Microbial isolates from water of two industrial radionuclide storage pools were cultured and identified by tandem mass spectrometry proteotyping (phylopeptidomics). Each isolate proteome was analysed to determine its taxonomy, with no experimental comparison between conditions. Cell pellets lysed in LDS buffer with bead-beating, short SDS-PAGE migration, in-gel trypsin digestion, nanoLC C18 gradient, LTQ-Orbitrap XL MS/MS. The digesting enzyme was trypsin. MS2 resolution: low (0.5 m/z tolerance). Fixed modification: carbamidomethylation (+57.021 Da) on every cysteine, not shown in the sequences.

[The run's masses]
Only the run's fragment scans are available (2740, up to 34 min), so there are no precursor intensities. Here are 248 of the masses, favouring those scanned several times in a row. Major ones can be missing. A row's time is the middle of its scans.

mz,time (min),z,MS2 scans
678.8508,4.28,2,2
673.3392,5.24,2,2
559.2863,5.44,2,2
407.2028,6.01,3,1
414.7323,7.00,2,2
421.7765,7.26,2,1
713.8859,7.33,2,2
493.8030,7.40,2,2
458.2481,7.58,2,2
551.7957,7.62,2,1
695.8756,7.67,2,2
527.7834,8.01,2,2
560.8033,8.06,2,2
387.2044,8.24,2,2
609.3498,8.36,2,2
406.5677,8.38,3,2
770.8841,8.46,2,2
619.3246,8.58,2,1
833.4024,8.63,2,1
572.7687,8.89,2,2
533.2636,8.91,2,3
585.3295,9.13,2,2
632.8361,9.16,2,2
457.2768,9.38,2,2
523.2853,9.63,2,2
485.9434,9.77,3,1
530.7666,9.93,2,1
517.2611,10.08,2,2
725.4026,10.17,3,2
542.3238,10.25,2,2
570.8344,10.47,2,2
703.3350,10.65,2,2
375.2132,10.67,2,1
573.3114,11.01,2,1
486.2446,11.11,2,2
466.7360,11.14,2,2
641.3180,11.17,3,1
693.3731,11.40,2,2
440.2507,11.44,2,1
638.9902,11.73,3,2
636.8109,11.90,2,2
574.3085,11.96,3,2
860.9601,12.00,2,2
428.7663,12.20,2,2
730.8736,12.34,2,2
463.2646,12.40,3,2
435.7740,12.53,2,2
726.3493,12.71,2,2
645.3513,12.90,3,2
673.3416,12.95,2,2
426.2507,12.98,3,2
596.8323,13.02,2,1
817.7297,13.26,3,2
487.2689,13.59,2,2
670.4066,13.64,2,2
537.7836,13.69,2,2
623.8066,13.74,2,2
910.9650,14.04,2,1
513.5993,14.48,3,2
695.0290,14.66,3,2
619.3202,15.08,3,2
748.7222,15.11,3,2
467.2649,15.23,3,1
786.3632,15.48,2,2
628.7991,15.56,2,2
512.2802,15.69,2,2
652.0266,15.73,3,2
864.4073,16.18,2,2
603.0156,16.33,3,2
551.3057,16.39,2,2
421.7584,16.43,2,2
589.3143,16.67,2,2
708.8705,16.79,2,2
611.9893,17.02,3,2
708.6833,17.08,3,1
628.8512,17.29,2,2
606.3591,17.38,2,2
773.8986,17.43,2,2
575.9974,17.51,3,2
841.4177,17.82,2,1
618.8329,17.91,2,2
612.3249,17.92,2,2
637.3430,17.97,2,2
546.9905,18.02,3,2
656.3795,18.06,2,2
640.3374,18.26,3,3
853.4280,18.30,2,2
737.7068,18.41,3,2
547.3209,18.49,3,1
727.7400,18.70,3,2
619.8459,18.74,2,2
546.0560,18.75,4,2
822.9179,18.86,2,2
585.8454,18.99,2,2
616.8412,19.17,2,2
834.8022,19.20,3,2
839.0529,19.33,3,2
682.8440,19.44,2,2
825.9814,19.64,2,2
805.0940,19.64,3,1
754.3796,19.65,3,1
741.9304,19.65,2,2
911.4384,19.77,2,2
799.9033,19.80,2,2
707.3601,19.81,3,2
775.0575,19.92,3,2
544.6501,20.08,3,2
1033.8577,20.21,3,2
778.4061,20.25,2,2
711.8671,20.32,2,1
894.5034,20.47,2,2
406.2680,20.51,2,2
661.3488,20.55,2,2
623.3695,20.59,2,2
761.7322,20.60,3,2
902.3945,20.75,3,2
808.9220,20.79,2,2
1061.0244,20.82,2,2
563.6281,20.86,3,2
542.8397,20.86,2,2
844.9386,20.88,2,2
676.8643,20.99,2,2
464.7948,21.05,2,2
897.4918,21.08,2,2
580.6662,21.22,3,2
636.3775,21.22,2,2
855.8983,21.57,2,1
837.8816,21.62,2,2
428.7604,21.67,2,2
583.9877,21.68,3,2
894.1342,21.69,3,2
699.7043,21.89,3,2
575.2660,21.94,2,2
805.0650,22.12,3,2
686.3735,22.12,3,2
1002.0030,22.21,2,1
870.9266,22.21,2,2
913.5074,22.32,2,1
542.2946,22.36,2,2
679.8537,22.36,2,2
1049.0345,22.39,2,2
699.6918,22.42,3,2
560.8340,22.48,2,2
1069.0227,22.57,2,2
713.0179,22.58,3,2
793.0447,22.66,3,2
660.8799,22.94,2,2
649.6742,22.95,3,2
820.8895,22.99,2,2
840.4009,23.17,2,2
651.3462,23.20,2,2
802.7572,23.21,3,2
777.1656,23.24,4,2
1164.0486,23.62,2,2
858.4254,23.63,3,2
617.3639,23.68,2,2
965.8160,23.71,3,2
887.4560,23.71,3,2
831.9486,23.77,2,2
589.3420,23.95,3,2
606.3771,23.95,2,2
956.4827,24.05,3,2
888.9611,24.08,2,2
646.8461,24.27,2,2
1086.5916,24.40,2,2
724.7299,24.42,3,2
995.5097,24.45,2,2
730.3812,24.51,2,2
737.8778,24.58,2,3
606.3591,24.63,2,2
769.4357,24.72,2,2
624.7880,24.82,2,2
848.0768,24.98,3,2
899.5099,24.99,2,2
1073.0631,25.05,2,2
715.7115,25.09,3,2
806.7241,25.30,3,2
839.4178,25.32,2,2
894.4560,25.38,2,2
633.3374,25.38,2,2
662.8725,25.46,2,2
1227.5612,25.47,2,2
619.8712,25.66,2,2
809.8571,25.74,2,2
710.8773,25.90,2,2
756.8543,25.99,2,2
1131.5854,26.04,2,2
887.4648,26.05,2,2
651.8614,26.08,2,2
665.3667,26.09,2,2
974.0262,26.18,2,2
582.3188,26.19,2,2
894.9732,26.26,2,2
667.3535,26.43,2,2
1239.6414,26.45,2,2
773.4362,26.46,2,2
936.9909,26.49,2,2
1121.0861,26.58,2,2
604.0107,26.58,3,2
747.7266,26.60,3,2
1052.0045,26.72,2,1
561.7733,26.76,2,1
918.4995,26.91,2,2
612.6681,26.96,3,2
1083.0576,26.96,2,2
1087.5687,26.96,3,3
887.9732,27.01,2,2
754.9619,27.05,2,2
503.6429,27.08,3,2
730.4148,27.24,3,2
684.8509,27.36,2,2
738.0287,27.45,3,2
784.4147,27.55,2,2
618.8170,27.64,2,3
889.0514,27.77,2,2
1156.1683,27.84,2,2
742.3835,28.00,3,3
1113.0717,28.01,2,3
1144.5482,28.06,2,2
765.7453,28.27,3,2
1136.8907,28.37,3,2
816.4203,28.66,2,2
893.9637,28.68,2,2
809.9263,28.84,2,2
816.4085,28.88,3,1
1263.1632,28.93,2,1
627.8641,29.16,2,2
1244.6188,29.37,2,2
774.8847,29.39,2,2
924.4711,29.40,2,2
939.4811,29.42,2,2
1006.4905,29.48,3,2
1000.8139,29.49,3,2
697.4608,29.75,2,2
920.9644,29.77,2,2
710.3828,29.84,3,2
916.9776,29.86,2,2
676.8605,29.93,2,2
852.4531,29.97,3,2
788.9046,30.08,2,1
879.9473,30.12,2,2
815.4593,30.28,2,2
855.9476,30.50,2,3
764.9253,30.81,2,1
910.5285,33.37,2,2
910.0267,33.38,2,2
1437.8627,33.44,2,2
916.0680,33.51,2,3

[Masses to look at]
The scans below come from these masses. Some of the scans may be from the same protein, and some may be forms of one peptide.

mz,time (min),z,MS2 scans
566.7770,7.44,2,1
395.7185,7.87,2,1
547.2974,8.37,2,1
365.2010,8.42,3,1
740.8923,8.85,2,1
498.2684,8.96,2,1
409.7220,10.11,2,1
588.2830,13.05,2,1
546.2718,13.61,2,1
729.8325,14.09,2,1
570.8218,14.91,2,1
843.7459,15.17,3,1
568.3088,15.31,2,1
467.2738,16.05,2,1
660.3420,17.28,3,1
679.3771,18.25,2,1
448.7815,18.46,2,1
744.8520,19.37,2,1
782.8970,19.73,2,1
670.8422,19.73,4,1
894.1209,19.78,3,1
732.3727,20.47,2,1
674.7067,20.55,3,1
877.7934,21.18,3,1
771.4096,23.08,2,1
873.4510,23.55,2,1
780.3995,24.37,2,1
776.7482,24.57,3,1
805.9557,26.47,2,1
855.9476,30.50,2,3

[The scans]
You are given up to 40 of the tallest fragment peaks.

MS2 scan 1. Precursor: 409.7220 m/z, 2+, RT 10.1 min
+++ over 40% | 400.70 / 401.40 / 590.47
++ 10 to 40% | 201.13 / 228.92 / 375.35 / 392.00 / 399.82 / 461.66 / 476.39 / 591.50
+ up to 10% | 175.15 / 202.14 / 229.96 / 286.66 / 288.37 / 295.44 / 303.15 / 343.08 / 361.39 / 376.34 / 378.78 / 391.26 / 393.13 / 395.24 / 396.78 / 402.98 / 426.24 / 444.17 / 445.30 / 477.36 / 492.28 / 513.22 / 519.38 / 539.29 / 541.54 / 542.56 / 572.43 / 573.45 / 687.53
Peptide call: DLNTSIR
Confidence: almost certain
Fragment assignments:
400.70	parent-H2O²⁺
590.47	y5
228.92	b2
201.13	a2
591.50	y5 isotope
476.39	y4
375.35	y3
572.43	y5-H2O
444.17	b4
477.36	y4 isotope
288.37	y2
376.34	y3 isotope
426.24	b4-H2O
445.30	b4 isotope

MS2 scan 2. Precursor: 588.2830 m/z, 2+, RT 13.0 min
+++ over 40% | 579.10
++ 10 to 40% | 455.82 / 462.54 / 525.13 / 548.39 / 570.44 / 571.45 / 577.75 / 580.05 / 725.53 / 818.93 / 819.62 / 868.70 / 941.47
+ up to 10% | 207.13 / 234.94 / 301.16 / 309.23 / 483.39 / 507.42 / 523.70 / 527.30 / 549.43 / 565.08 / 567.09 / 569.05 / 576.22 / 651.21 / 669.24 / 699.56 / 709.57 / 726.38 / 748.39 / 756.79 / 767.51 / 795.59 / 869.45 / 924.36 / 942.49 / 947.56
Peptide call: SFSEFATTASK
Confidence: highly likely
Fragment assignments:
579.10	parent-H2O²⁺
941.47	y9
725.53	y7
462.54	y9-H2O²⁺
234.94	b2
507.42	y5
207.13	a2
651.21	b6-H2O
726.38	y7 isotope
669.24	b6

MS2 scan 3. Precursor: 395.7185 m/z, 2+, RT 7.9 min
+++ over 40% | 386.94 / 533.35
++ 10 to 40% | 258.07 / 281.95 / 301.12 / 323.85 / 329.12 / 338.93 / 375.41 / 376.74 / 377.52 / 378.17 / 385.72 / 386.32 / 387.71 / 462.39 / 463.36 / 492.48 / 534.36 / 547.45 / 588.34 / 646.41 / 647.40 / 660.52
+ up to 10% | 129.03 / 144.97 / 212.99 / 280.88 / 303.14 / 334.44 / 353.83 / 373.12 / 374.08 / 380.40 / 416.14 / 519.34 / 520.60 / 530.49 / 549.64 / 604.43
Peptide call: SGLASVEK
Confidence: more likely than not
Fragment assignments:
533.35	y5
386.94	parent-H2O²⁺
462.39	y4
534.36	y5 isotope
646.41	y6
258.07	b3
323.85	y6²⁺
329.12	b4
375.41	y3
463.36	y4 isotope
144.97	b2
416.14	b5
129.03	y1-H2O

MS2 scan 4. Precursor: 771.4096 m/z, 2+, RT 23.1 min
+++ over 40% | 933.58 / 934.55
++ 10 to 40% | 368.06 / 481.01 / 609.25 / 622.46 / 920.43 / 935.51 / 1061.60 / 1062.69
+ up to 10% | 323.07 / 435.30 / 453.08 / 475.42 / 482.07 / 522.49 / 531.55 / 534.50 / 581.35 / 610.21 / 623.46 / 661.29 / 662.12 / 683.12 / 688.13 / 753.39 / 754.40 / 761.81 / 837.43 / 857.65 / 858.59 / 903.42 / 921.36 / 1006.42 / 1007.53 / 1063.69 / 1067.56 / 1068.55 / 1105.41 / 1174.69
Peptide call: GYFIQPTIFSNVR
Confidence: almost certain
Fragment assignments:
933.58	y8
934.55	y8 isotope
1061.60	y9
609.25	b5
481.01	b4
622.46	y5
1062.69	y9 isotope
368.06	b3
920.43	b8
453.08	a4
1067.56	b9
610.21	b5 isotope
475.42	y4
482.07	b4 isotope
623.46	y5 isotope
921.36	b8 isotope
1068.55	b9 isotope
1174.69	y10
581.35	a5
903.42	b8-NH3
531.55	y9²⁺

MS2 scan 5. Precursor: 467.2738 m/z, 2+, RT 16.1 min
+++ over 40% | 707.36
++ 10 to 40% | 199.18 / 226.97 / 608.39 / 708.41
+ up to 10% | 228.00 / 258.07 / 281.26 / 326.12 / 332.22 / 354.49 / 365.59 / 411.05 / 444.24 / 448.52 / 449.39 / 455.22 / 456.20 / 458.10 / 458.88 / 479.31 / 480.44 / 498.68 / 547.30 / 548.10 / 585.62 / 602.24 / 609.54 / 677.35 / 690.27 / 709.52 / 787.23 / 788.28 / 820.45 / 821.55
Peptide call: LLVEFGQK
Confidence: almost certain
Fragment assignments:
707.36	y6
708.41	y6 isotope
226.97	b2
608.39	y5
199.18	a2
455.22	b4
609.54	y5 isotope
479.31	y4
332.22	y3
787.23	b7
326.12	b3
258.07	y2-NH3
480.44	y4 isotope
456.20	b4 isotope

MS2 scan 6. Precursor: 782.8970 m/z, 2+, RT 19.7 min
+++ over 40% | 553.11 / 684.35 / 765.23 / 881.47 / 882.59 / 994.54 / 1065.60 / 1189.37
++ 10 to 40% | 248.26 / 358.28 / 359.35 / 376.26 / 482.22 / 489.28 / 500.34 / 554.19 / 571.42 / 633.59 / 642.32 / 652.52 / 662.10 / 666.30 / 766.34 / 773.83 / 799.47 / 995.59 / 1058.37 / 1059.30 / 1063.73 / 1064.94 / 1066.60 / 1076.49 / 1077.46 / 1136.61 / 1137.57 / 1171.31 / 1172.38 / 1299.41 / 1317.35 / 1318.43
Peptide call: ELGEAALDNYLQTK
Confidence: almost certain
Fragment assignments:
881.47	y7
994.54	y8
1065.60	y9
684.35	b7
882.59	y7 isotope
1066.60	y9 isotope
666.30	b7-H2O
995.59	y8 isotope
376.26	y3
489.28	y4
1136.61	y10
482.22	b5-H2O
662.10	y12²⁺
652.52	y5
571.42	b6
1076.49	b10
248.26	y2
1137.57	y10 isotope
799.47	b8
773.83	parent-H2O²⁺
358.28	y3-H2O
633.59	y11²⁺
1077.46	b10 isotope
500.34	b5

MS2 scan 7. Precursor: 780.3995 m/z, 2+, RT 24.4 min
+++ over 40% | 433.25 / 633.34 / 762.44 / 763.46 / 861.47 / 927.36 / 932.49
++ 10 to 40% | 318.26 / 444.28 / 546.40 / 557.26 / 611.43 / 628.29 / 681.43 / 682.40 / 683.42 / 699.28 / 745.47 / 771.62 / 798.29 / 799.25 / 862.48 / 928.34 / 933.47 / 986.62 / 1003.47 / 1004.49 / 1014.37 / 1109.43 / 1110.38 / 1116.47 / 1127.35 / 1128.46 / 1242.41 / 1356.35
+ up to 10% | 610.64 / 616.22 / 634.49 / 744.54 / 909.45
Peptide call: NTDLLAAVESLDNGK
Confidence: almost certain
Fragment assignments:
762.44	y7
633.34	y6
927.36	b9
932.49	y9
763.46	y7 isotope
861.47	y8
433.25	y4
798.29	b8
1003.47	y10
1109.43	b11-H2O
682.40	b7-NH3
1127.35	b11
928.34	b9 isotope
557.26	b5
699.28	b7
771.62	parent-H2O²⁺
1014.37	b10
628.29	b6
546.40	y5
1004.49	y10 isotope
1242.41	b12
1110.38	b11-H2O isotope
318.26	y3
1116.47	y11
933.47	y9 isotope
1128.46	b11 isotope
862.48	y8 isotope
799.25	b8 isotope
444.28	b4
683.42	b7-NH3 isotope
611.43	b6-NH3
681.43	b7-H2O
616.22	y6-NH3
634.49	y6 isotope
909.45	b9-H2O

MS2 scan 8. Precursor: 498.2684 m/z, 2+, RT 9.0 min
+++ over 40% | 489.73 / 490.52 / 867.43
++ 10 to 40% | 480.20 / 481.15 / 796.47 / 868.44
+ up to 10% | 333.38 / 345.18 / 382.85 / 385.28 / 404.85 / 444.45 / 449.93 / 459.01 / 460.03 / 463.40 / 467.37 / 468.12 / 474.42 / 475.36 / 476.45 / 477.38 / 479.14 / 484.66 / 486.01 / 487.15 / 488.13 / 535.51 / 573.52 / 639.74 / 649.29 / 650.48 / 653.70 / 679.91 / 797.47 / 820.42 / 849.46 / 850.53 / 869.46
Peptide call: KAFNTTWK
Confidence: almost certain
Fragment assignments:
489.73	parent-H2O²⁺
867.43	y7
796.47	y6
868.44	y7 isotope
797.47	y6 isotope
649.29	y5
650.48	y5 isotope

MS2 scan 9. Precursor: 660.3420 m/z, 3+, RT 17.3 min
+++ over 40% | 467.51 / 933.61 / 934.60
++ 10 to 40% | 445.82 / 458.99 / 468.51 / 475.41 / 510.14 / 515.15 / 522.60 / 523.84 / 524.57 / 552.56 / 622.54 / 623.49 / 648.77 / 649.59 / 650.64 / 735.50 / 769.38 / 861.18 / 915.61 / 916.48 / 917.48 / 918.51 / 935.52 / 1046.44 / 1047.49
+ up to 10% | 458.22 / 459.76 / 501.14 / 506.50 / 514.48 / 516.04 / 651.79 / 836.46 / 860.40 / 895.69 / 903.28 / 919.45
Compared with scan 4, this peptide measures about 437.20 Da heavier. Shared peaks include that scan's y4, y5 and y8. Shifted by that mass: that scan's b4 to 918.51 (b8 here), b5 to 1046.44 (b9 here).
Peptide call: HGDKGYFIQPTIFSNVR
Confidence: highly likely
Fragment assignments:
933.61	y8
934.60	y8 isotope
467.51	y8²⁺
622.54	y5
1046.44	b9
523.84	b9²⁺
918.51	b8
1047.49	b9 isotope
623.49	y5 isotope
735.50	y6
915.61	y8-H2O
475.41	y4
919.45	b8 isotope
836.46	y7
903.28	b16²⁺

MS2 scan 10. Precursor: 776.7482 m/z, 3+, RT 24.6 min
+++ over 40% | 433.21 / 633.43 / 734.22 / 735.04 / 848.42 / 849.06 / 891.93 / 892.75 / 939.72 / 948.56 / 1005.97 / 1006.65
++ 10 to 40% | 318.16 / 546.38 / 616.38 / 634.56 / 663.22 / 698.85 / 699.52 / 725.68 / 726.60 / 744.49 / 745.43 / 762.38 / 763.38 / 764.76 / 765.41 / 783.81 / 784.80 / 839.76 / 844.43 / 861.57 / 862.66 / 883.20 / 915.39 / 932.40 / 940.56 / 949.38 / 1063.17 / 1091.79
Against scan 7, this peptide measures about 768.44 Da heavier. Recurring here: that scan's y3, y4, y5, y6, y7, y8 and y9.
Peptide call: LADIVEKNTDLLAAVESLDNGK
Confidence: almost certain
Fragment assignments:
939.72	b18-H2O²⁺
848.42	b16²⁺
433.21	y4
948.56	b18²⁺
1005.97	b19²⁺
734.22	b14²⁺
891.93	b17²⁺
633.43	y6
762.38	y7
725.68	b14-H2O²⁺
1063.17	b20²⁺
861.57	y8
546.38	y5
698.85	b13²⁺
745.43	y7-NH3
844.43	y16²⁺ or y8-NH3
883.20	b17-H2O²⁺
932.40	y9
783.81	b15²⁺
634.56	y6 isotope
763.38	y7 isotope
915.39	y9-NH3
318.16	y3
862.66	y8 isotope
616.38	y6-NH3
744.49	y7-H2O
663.22	b12²⁺
1091.79	b21²⁺
839.76	b16-H2O²⁺

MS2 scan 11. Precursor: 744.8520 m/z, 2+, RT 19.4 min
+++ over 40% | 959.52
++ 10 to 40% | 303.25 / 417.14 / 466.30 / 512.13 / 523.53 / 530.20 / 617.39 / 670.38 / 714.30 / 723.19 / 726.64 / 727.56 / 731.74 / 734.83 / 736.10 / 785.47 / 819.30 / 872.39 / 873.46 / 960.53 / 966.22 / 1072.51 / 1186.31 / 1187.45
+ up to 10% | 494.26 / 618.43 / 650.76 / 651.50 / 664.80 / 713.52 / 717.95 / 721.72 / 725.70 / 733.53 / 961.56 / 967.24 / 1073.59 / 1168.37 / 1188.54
Peptide call: STLDISSDFGYGAR
Confidence: almost certain
Fragment assignments:
959.52	y9
960.53	y9 isotope
872.39	y8
530.20	b5
1187.45	y11
873.46	y8 isotope
670.38	y6
736.10	parent-H2O²⁺
512.13	b5-H2O
785.47	y7
1186.31	b11
303.25	y3
819.30	b8
617.39	b6
966.22	b9
1072.51	y10
466.30	y4
417.14	b4
1188.54	y11 isotope
1168.37	b11-H2O
650.76	y12²⁺
618.43	b6 isotope
1073.59	y10 isotope
967.24	b9 isotope

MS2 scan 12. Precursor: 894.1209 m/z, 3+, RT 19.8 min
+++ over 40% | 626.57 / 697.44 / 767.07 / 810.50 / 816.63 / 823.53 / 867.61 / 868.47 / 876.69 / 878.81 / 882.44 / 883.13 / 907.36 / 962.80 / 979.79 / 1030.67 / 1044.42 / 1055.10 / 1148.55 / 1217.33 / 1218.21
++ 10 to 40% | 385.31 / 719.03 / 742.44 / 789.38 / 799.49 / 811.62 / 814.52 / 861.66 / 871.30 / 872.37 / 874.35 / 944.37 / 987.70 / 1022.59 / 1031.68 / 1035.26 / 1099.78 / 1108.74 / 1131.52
Peptide call: FSTEEEAIKLGNETTYGLAAAVHTK
Confidence: almost certain
Fragment assignments:
697.44	y7
867.61	y9
1217.33	b23²⁺
1148.55	b10 or b22²⁺
907.36	b8 or b16²⁺
810.50	y8
626.57	y6
1030.67	y10
979.79	y19²⁺
1044.42	y20²⁺
767.07	y15²⁺
868.47	y9 isotope
823.53	y16²⁺
944.37	y18²⁺
1131.52	y11
1031.68	y10 isotope
385.31	y3
814.52	y16-H2O²⁺
811.62	y8 isotope
1108.74	y21²⁺

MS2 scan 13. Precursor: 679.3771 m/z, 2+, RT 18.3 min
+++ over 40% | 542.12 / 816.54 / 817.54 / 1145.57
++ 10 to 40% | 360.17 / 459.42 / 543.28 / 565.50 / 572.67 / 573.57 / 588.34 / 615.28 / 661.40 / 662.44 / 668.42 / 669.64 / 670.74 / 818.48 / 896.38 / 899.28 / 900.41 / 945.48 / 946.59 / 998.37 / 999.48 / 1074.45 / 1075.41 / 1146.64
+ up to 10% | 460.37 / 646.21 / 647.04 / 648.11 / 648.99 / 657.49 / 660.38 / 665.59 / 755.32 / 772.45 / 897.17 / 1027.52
Peptide call: LVAEEPFIVGQR
Confidence: almost certain
Fragment assignments:
816.54	y7
817.54	y7 isotope
1145.57	y10
542.12	b5
459.42	y4
360.17	y3
573.57	y10²⁺
945.48	y8
899.28	b8
998.37	b9
1146.64	y10 isotope
946.59	y8 isotope
1074.45	y9
543.28	b5 isotope
999.48	b9 isotope
900.41	b8 isotope
460.37	y4 isotope

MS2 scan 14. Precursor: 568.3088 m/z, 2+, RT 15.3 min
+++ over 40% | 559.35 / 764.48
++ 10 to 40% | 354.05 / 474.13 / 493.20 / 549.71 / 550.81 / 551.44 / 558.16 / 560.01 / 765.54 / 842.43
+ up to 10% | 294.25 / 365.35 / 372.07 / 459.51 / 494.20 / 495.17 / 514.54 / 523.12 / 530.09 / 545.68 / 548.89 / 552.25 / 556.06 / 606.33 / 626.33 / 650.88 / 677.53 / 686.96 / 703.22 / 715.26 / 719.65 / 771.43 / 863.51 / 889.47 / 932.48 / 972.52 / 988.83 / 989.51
Peptide call: GNTVSALQAFK
Confidence: almost certain
Fragment assignments:
559.35	parent-H2O²⁺
764.48	y7
354.05	b4-H2O
493.20	y4
765.54	y7 isotope
842.43	b9
989.51	b10
863.51	y8
606.33	y5
372.07	b4
972.52	b10-NH3
626.33	b7-NH3
294.25	y2
677.53	y6
771.43	b8
494.20	y4 isotope
365.35	y3

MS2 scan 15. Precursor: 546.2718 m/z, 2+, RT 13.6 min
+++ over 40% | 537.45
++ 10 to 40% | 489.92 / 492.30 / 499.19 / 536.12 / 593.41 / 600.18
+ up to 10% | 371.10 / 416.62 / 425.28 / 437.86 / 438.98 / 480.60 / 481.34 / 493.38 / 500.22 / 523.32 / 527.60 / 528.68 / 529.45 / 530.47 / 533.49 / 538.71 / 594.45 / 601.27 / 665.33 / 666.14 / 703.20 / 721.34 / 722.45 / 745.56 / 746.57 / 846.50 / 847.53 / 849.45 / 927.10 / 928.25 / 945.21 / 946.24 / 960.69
Peptide call: [Acetyl]-AEQQTPTFK
Confidence: almost certain
Fragment assignments:
537.45	parent-H2O²⁺
492.30	y4
600.18	b5
593.41	y5
489.92	y8²⁺
499.19	b4
721.34	y6
425.28	y7²⁺
601.27	b5 isotope
493.38	y4 isotope
594.45	y5 isotope
371.10	b3
722.45	y6 isotope
500.22	b4 isotope
849.45	y7

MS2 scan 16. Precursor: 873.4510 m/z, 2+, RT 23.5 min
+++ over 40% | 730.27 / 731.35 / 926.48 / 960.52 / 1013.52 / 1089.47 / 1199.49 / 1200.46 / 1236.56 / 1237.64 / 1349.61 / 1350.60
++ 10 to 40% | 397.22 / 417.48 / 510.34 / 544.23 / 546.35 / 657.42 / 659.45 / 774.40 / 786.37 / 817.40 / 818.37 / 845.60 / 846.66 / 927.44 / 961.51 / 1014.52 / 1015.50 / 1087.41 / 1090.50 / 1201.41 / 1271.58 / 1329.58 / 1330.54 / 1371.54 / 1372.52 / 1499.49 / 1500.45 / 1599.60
Peptide call: SPLVIFEDADLEQAAK
Confidence: almost certain
Fragment assignments:
1236.56	y11
1200.46	b11
1349.61	y12
1237.64	y11 isotope
960.52	y9
1350.60	y12 isotope
1089.47	y10
510.34	b5
546.35	y5
786.37	b7
1329.58	b12
774.40	y7
397.22	b4
845.60	y8
659.45	y6
961.51	y9 isotope
657.42	b6
1330.54	b12 isotope
1087.41	b10
1201.41	b11 isotope
1090.50	y10 isotope

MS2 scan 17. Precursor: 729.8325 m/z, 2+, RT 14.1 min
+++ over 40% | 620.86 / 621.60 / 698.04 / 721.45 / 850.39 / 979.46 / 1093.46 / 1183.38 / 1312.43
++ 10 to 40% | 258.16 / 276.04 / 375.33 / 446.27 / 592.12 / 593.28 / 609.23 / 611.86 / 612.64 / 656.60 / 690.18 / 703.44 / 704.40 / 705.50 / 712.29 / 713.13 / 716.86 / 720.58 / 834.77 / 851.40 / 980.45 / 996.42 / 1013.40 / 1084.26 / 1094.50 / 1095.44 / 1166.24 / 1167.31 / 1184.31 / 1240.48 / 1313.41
Peptide call: FAFNEEQM[Oxidation]AVEK
Confidence: almost certain
Fragment assignments:
620.86	y10²⁺
850.39	y7
1183.38	b10
979.46	y8
1093.46	y9
1312.43	b11
593.28	y5
1094.50	y9 isotope
720.58	parent-H2O²⁺
851.40	y7 isotope
276.04	y2
980.45	y8 isotope
1184.31	b10 isotope
446.27	y4
704.40	y6-NH3
609.23	b5
1313.41	b11 isotope
375.33	y3
592.12	b5-NH3
996.42	b8-NH3
1013.40	b8
1240.48	y10
705.50	y6-NH3 isotope
611.86	y10-H2O²⁺
656.60	y11²⁺
258.16	y2-H2O

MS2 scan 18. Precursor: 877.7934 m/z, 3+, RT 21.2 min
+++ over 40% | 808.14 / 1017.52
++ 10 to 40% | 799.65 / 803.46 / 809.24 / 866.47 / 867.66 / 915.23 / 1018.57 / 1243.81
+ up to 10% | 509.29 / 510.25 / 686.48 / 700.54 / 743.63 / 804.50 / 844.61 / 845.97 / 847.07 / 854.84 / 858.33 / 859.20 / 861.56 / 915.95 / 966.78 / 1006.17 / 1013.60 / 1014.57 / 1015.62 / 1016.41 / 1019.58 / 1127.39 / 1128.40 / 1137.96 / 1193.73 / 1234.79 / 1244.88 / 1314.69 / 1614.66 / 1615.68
Peptide call: ATLRPYTPINDENEPGYVELLVK
Confidence: highly likely
Fragment assignments:
808.14	b14²⁺
1017.52	y9
1018.57	y9 isotope
803.46	b7
915.23	y16²⁺
866.47	y15²⁺
743.63	b13²⁺
509.29	y9²⁺
686.48	b12²⁺ or y12-H2O²⁺
966.78	b17²⁺
804.50	b7 isotope
1013.60	b9
700.54	y6
1614.66	b14
1193.73	b21²⁺
1014.57	b9 isotope
1615.68	b14 isotope

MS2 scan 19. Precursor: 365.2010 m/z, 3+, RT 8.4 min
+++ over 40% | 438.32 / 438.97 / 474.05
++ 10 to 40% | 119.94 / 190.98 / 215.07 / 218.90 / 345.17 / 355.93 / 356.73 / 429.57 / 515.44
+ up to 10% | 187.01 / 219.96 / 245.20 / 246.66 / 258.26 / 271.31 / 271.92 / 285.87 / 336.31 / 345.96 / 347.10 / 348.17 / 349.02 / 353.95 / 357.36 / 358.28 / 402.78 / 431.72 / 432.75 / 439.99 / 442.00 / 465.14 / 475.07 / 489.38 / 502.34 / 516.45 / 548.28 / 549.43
Peptide call: FAADAETLKK
Confidence: almost certain
Fragment assignments:
438.32	y8²⁺
474.05	y9²⁺
119.94	imm. F
190.98	a2
258.26	y2-NH3
402.78	y7²⁺
489.38	y4

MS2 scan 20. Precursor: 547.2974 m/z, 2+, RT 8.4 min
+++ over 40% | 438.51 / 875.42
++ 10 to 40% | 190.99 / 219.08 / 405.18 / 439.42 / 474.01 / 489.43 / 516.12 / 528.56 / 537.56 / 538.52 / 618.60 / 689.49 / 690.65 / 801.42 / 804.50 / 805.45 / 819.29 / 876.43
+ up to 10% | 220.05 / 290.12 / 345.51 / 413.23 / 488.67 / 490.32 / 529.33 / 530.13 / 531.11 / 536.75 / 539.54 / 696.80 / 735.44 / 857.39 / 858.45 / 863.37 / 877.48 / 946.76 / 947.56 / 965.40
Same neutral mass as scan 19, at another charge and at about the same time. Shared peaks include scan 19's y4, y8²⁺ and y9²⁺.
Peptide call: FAADAETLKK
Confidence: almost certain
Fragment assignments:
438.51	y8²⁺
875.42	y8
474.01	y9²⁺
689.49	y6
876.43	y8 isotope
804.50	y7
538.52	parent-H2O²⁺
219.08	b2
489.43	y4
405.18	b4
190.99	a2
690.65	y6 isotope
805.45	y7 isotope
618.60	y5
801.42	b8-H2O
819.29	b8
345.51	y6²⁺
946.76	y9
857.39	y8-H2O
290.12	b3
490.32	y4 isotope

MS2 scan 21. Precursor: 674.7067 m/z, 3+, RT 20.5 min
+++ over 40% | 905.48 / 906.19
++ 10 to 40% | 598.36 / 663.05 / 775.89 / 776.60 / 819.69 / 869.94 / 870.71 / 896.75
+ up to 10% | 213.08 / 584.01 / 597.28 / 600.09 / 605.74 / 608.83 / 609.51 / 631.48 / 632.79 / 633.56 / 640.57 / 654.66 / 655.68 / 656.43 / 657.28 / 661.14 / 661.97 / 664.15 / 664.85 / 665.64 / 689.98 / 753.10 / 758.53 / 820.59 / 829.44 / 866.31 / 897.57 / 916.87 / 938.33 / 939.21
Peptide call: no confident match

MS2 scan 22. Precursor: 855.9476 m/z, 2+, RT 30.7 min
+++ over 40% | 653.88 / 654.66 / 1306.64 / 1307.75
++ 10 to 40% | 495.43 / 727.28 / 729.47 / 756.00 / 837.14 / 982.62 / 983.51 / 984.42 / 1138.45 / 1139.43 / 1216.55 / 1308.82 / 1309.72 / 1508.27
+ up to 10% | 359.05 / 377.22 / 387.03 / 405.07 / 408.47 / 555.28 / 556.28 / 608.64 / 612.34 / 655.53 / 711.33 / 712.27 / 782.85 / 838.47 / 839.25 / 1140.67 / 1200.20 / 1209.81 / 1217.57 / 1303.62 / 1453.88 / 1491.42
Peptide call: EAGFPAGVFNLISGFGK
Confidence: almost certain
Fragment assignments:
1306.64	y13
1307.75	y13 isotope
653.88	y13²⁺
982.62	y9
495.43	y5
1138.45	y11
756.00	y15²⁺
729.47	b8
983.51	y9 isotope
727.28	y14²⁺
1216.55	b12
1139.43	y11 isotope
711.33	b8-H2O
555.28	b6-H2O
1217.57	b12 isotope
1303.62	b13
612.34	b7-H2O
387.03	b4-H2O
405.07	b4
1209.81	y12
408.47	y4
1453.88	y14
377.22	a4

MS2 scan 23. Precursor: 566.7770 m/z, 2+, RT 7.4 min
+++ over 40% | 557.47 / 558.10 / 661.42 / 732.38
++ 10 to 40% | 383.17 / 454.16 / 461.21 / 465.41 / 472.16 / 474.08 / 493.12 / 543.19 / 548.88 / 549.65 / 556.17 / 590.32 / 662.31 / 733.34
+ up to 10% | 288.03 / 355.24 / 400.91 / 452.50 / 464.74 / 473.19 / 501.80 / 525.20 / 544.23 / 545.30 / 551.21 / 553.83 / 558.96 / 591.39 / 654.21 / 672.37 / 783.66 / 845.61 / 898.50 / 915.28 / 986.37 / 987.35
Peptide call: ADTLAAENEAK
Confidence: almost certain
Fragment assignments:
558.10	parent-H2O²⁺
732.38	y7
661.42	y6
472.16	b5
590.32	y5
733.34	y7 isotope
383.17	b4-H2O
454.16	b5-H2O
461.21	y4
543.19	b6
662.31	y6 isotope
474.08	y9²⁺
464.74	y9-H2O²⁺
672.37	b7
986.37	b10
525.20	b6-H2O
845.61	y8
915.28	b9
473.19	b5 isotope
654.21	b7-H2O
591.39	y5 isotope
987.35	b10 isotope
898.50	b9-NH3
288.03	b3

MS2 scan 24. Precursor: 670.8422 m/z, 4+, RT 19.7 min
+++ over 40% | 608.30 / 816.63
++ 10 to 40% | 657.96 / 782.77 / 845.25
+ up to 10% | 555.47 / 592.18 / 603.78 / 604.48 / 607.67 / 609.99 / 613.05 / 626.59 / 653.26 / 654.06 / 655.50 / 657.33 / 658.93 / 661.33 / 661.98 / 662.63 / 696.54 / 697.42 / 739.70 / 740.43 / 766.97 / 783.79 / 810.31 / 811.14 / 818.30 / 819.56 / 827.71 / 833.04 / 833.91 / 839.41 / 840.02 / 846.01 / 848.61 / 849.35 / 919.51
Peptide call: FSTEEEAIKLGNETTYGLAAAVHTK
Confidence: almost certain
Fragment assignments:
845.25	y24³⁺
782.77	y22³⁺
739.70	y21³⁺
810.31	y8 or y23-H2O³⁺
697.42	y7

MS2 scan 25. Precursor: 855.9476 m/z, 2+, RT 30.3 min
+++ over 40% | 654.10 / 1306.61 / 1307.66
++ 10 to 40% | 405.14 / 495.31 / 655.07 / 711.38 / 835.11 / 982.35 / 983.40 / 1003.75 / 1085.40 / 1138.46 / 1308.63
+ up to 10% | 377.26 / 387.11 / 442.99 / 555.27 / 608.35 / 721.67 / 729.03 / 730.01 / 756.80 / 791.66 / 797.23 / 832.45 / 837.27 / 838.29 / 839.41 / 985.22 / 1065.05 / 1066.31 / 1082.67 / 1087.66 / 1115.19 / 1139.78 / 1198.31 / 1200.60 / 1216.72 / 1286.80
The same precursor as scan 22 and at about the same time. The peaks in common include that scan's b4, b12, y5, y9, y11, y13 and y13²⁺.
Peptide call: EAGFPAGVFNLISGFGK
Confidence: almost certain
Fragment assignments:
1306.61	y13
654.10	y13²⁺
1307.66	y13 isotope
1138.46	y11
495.31	y5
982.35	y9
983.40	y9 isotope
711.38	b8-H2O
405.14	b4
835.11	y8
1085.40	b11-H2O
608.35	y6
555.27	b6-H2O
387.11	b4-H2O
791.66	y16²⁺
1216.72	b12
377.26	a4

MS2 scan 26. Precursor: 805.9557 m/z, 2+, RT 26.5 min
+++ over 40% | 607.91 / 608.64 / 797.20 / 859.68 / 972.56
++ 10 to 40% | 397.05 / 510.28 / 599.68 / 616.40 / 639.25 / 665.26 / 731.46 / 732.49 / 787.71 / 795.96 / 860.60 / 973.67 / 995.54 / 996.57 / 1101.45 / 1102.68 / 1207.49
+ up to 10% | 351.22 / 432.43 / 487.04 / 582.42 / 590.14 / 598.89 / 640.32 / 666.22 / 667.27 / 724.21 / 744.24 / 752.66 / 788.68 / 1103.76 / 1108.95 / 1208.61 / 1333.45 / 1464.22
Peptide call: [Gln->pyro-Glu]-QAVDLELKDLAATLK
Confidence: almost certain
Fragment assignments:
607.91	y11²⁺
797.20	parent-H2O²⁺
972.56	y9
859.68	y8
731.46	y7
639.25	b6
973.67	y9 isotope
995.54	b9
1101.45	y10
616.40	y6
397.05	b4
860.60	y8 isotope
996.57	b9 isotope
665.26	y12²⁺
510.28	b5
732.49	y7 isotope
432.43	y4
640.32	b6 isotope
487.04	y9²⁺
598.89	y11-H2O²⁺

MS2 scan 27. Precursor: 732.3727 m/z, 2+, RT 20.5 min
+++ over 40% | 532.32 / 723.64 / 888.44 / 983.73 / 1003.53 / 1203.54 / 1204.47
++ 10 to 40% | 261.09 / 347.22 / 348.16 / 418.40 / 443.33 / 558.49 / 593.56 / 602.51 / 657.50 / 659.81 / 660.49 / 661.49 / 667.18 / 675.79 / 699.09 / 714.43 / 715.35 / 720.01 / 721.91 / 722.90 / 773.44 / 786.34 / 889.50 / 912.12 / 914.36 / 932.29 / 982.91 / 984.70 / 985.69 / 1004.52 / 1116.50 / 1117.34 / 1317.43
Peptide call: IFSIDDLQNAAEK
Confidence: almost certain
Fragment assignments:
1203.54	y11
1003.53	y9
1204.47	y11 isotope
723.64	parent-H2O²⁺
532.32	y5
888.44	y8
660.49	y6
1004.52	y9 isotope
1116.50	y10
602.51	y11²⁺
1117.34	y10 isotope
347.22	y3
443.33	b4-H2O
773.44	y7
786.34	b7-H2O
261.09	b2
675.79	y12²⁺
889.50	y8 isotope
1317.43	b12
661.49	y6 isotope
932.29	b8
418.40	y4
914.36	b8-H2O

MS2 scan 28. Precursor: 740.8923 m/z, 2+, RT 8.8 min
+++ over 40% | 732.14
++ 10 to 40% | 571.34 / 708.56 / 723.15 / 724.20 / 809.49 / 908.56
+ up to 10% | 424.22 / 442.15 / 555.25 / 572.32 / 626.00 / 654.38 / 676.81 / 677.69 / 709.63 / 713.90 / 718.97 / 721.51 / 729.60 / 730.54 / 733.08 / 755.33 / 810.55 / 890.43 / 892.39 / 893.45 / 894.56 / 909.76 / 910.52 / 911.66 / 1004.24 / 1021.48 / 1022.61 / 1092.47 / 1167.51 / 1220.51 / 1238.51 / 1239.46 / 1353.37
Peptide call: ETGTALVTHPNVNK
Confidence: almost certain
Fragment assignments:
732.14	parent-H2O²⁺
809.49	y7
571.34	y5
908.56	y8
708.56	y6
572.32	y5 isotope
810.55	y7 isotope
1021.48	y9
555.25	b6-H2O
893.45	b9-NH3
892.39	b9-H2O
910.52	b9
442.15	b5-H2O
654.38	b7-H2O
626.00	y12²⁺
709.63	y6 isotope
1022.61	y9 isotope
911.66	b9 isotope
755.33	b8-H2O
894.56	b9-NH3 isotope

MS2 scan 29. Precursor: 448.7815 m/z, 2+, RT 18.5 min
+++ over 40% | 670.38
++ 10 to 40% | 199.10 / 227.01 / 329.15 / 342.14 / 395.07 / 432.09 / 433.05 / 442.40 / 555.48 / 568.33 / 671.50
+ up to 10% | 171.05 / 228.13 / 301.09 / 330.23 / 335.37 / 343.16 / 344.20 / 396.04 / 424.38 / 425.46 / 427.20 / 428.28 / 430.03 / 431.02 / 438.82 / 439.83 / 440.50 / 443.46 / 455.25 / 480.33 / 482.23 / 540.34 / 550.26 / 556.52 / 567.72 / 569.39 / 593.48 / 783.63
Peptide call: ILDIIPGR
Confidence: almost certain
Fragment assignments:
670.38	y6
329.15	y3
442.40	y4
671.50	y6 isotope
227.01	b2
568.33	b5
342.14	b3
555.48	y5
199.10	a2
427.20	a4
569.39	b5 isotope
443.46	y4 isotope
540.34	a5
556.52	y5 isotope
783.63	y7
455.25	b4
439.83	parent-H2O²⁺

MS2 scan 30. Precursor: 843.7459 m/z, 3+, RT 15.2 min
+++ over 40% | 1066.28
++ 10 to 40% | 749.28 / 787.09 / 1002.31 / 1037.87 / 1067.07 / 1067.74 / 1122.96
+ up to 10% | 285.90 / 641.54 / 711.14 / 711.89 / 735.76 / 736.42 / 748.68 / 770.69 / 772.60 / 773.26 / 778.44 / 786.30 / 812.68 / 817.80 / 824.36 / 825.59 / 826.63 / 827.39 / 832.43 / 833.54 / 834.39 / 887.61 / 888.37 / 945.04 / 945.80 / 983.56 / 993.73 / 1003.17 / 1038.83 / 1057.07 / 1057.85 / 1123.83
Peptide call: GDLLGANDAYEEGLKHDASNAQLK
Confidence: highly likely
Fragment assignments:
1066.28	y20²⁺
1002.31	y18²⁺
1037.87	y19²⁺
1122.96	y21²⁺
887.61	y16²⁺
983.56	y9
945.04	y17²⁺
770.69	y14²⁺

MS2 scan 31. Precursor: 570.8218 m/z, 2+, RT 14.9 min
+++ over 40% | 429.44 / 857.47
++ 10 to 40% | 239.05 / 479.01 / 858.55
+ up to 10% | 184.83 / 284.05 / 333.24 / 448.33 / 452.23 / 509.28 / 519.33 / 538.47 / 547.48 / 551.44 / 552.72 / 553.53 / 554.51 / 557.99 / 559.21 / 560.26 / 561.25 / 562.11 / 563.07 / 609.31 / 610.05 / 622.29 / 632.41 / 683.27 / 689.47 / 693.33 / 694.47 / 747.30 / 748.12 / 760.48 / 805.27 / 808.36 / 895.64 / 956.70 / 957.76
Peptide call: LAVPAGIADGTR
Confidence: almost certain
Fragment assignments:
857.47	y9
429.44	y9²⁺
858.55	y9 isotope
479.01	y10²⁺
284.05	b3
519.33	y5
689.47	y7
622.29	b7
452.23	b5
956.70	y10
448.33	y4
693.33	b8
632.41	y6
333.24	y3
760.48	y8
509.28	b6
808.36	b9
957.76	y10 isotope

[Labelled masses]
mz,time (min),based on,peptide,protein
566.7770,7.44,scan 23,ADTLAAENEAK,Copper acquisition factor BIM1-like domain-containing protein (A0A168K750)
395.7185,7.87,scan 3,SGLASVEK (uncertain),"Heat shock protein (A0A162KMK4), if the peptide is right"
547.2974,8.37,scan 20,FAADAETLKK,Transaldolase (A0A168FKJ7)
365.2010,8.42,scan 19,FAADAETLKK,Transaldolase (A0A168FKJ7)
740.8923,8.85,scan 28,ETGTALVTHPNVNK,Aldehyde dehydrogenase (A0A168KJY8)
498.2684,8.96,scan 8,KAFNTTWK,Aldehyde dehydrogenase (A0A162IWG6)
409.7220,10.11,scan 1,DLNTSIR,Aldehyde dehydrogenase (A0A162IWG6)
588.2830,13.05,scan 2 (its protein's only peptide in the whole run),SFSEFATTASK,Tyrosinase (A0A168F2E9) (rests on one peptide)
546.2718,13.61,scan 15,[Acetyl]-AEQQTPTFK,GTP-binding nuclear protein (A0A168L0A8)
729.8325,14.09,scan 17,FAFNEEQM[Oxidation]AVEK,Transaldolase (A0A168FKJ7)
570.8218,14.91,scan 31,LAVPAGIADGTR,Copper acquisition factor BIM1-like domain-containing protein (A0A168K750)
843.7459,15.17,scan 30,GDLLGANDAYEEGLKHDASNAQLK,Heat shock protein (A0A162KMK4)
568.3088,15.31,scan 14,GNTVSALQAFK,"ATP synthase subunit d, mitochondrial (A0A162JYE7)"
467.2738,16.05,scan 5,LLVEFGQK,Transaldolase (A0A168FKJ7)
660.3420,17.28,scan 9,HGDKGYFIQPTIFSNVR,Aldehyde dehydrogenase (A0A162IWG6)
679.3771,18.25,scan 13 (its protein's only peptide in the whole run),LVAEEPFIVGQR,V-type proton ATPase catalytic subunit A (A0A168FQH2) (rests on one peptide)
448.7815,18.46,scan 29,ILDIIPGR,Transaldolase (A0A168FKJ7)
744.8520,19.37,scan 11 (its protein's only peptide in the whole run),STLDISSDFGYGAR,peptidylprolyl isomerase (A0A168GG18) (rests on one peptide)
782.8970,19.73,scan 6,ELGEAALDNYLQTK,Aldehyde dehydrogenase (A0A162IWG6)
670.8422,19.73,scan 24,FSTEEEAIKLGNETTYGLAAAVHTK,Aldehyde dehydrogenase (A0A162IWG6)
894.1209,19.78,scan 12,FSTEEEAIKLGNETTYGLAAAVHTK,Aldehyde dehydrogenase (A0A162IWG6)
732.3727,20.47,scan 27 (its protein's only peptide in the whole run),IFSIDDLQNAAEK,"Succinate--CoA ligase [ADP-forming] subunit beta, mitochondrial (A0A168G2R0) (rests on one peptide)"
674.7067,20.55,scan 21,not assigned,-
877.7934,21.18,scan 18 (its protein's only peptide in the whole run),ATLRPYTPINDENEPGYVELLVK,NADH-cytochrome b5 reductase (A0A168KGH5) (rests on one peptide)
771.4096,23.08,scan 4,GYFIQPTIFSNVR,Aldehyde dehydrogenase (A0A162IWG6)
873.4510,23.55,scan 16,SPLVIFEDADLEQAAK,Aldehyde dehydrogenase (A0A168KJY8)
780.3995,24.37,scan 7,NTDLLAAVESLDNGK,Aldehyde dehydrogenase (A0A162IWG6)
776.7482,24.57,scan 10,LADIVEKNTDLLAAVESLDNGK,Aldehyde dehydrogenase (A0A162IWG6)
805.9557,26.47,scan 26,[Gln->pyro-Glu]-QAVDLELKDLAATLK,"ATP synthase subunit d, mitochondrial (A0A162JYE7)"
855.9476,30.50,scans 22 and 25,EAGFPAGVFNLISGFGK,Aldehyde dehydrogenase (A0A162IWG6)

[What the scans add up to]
- Scans 1, 4, 6, 7, 8, 9, 10, 12, 22, 24 and 25: 9 peptides of Aldehyde dehydrogenase (LEL_02571, A0A162IWG6, Akanthomyces lecanii). These scans cover residues 67-74, 88-109, 206-222, 370-386, 406-437 and 465-478 of its 490 residues.
- Scans 5, 17, 19, 20 and 29: 4 peptides of Transaldolase (LEL_07293, A0A168FKJ7, Akanthomyces lecanii). These scans cover residues 74-89, 284-295 and 303-312 of its 320 residues.
- Scans 14 and 26: 2 peptides of ATP synthase subunit d, mitochondrial (LEL_07310, A0A162JYE7, Akanthomyces lecanii). These scans cover residues 23-33 and 108-122 of its 173 residues.
- Scans 16 and 28: 2 peptides of Aldehyde dehydrogenase (LEL_01349, A0A168KJY8, Akanthomyces lecanii). These scans cover residues 225-238 and 270-285 of its 502 residues.
- Scans 23 and 31: 2 peptides of Copper acquisition factor BIM1-like domain-containing protein (LEL_00852, A0A168K750, Akanthomyces lecanii). These scans cover residues 28-38 and 112-123 of its 222 residues.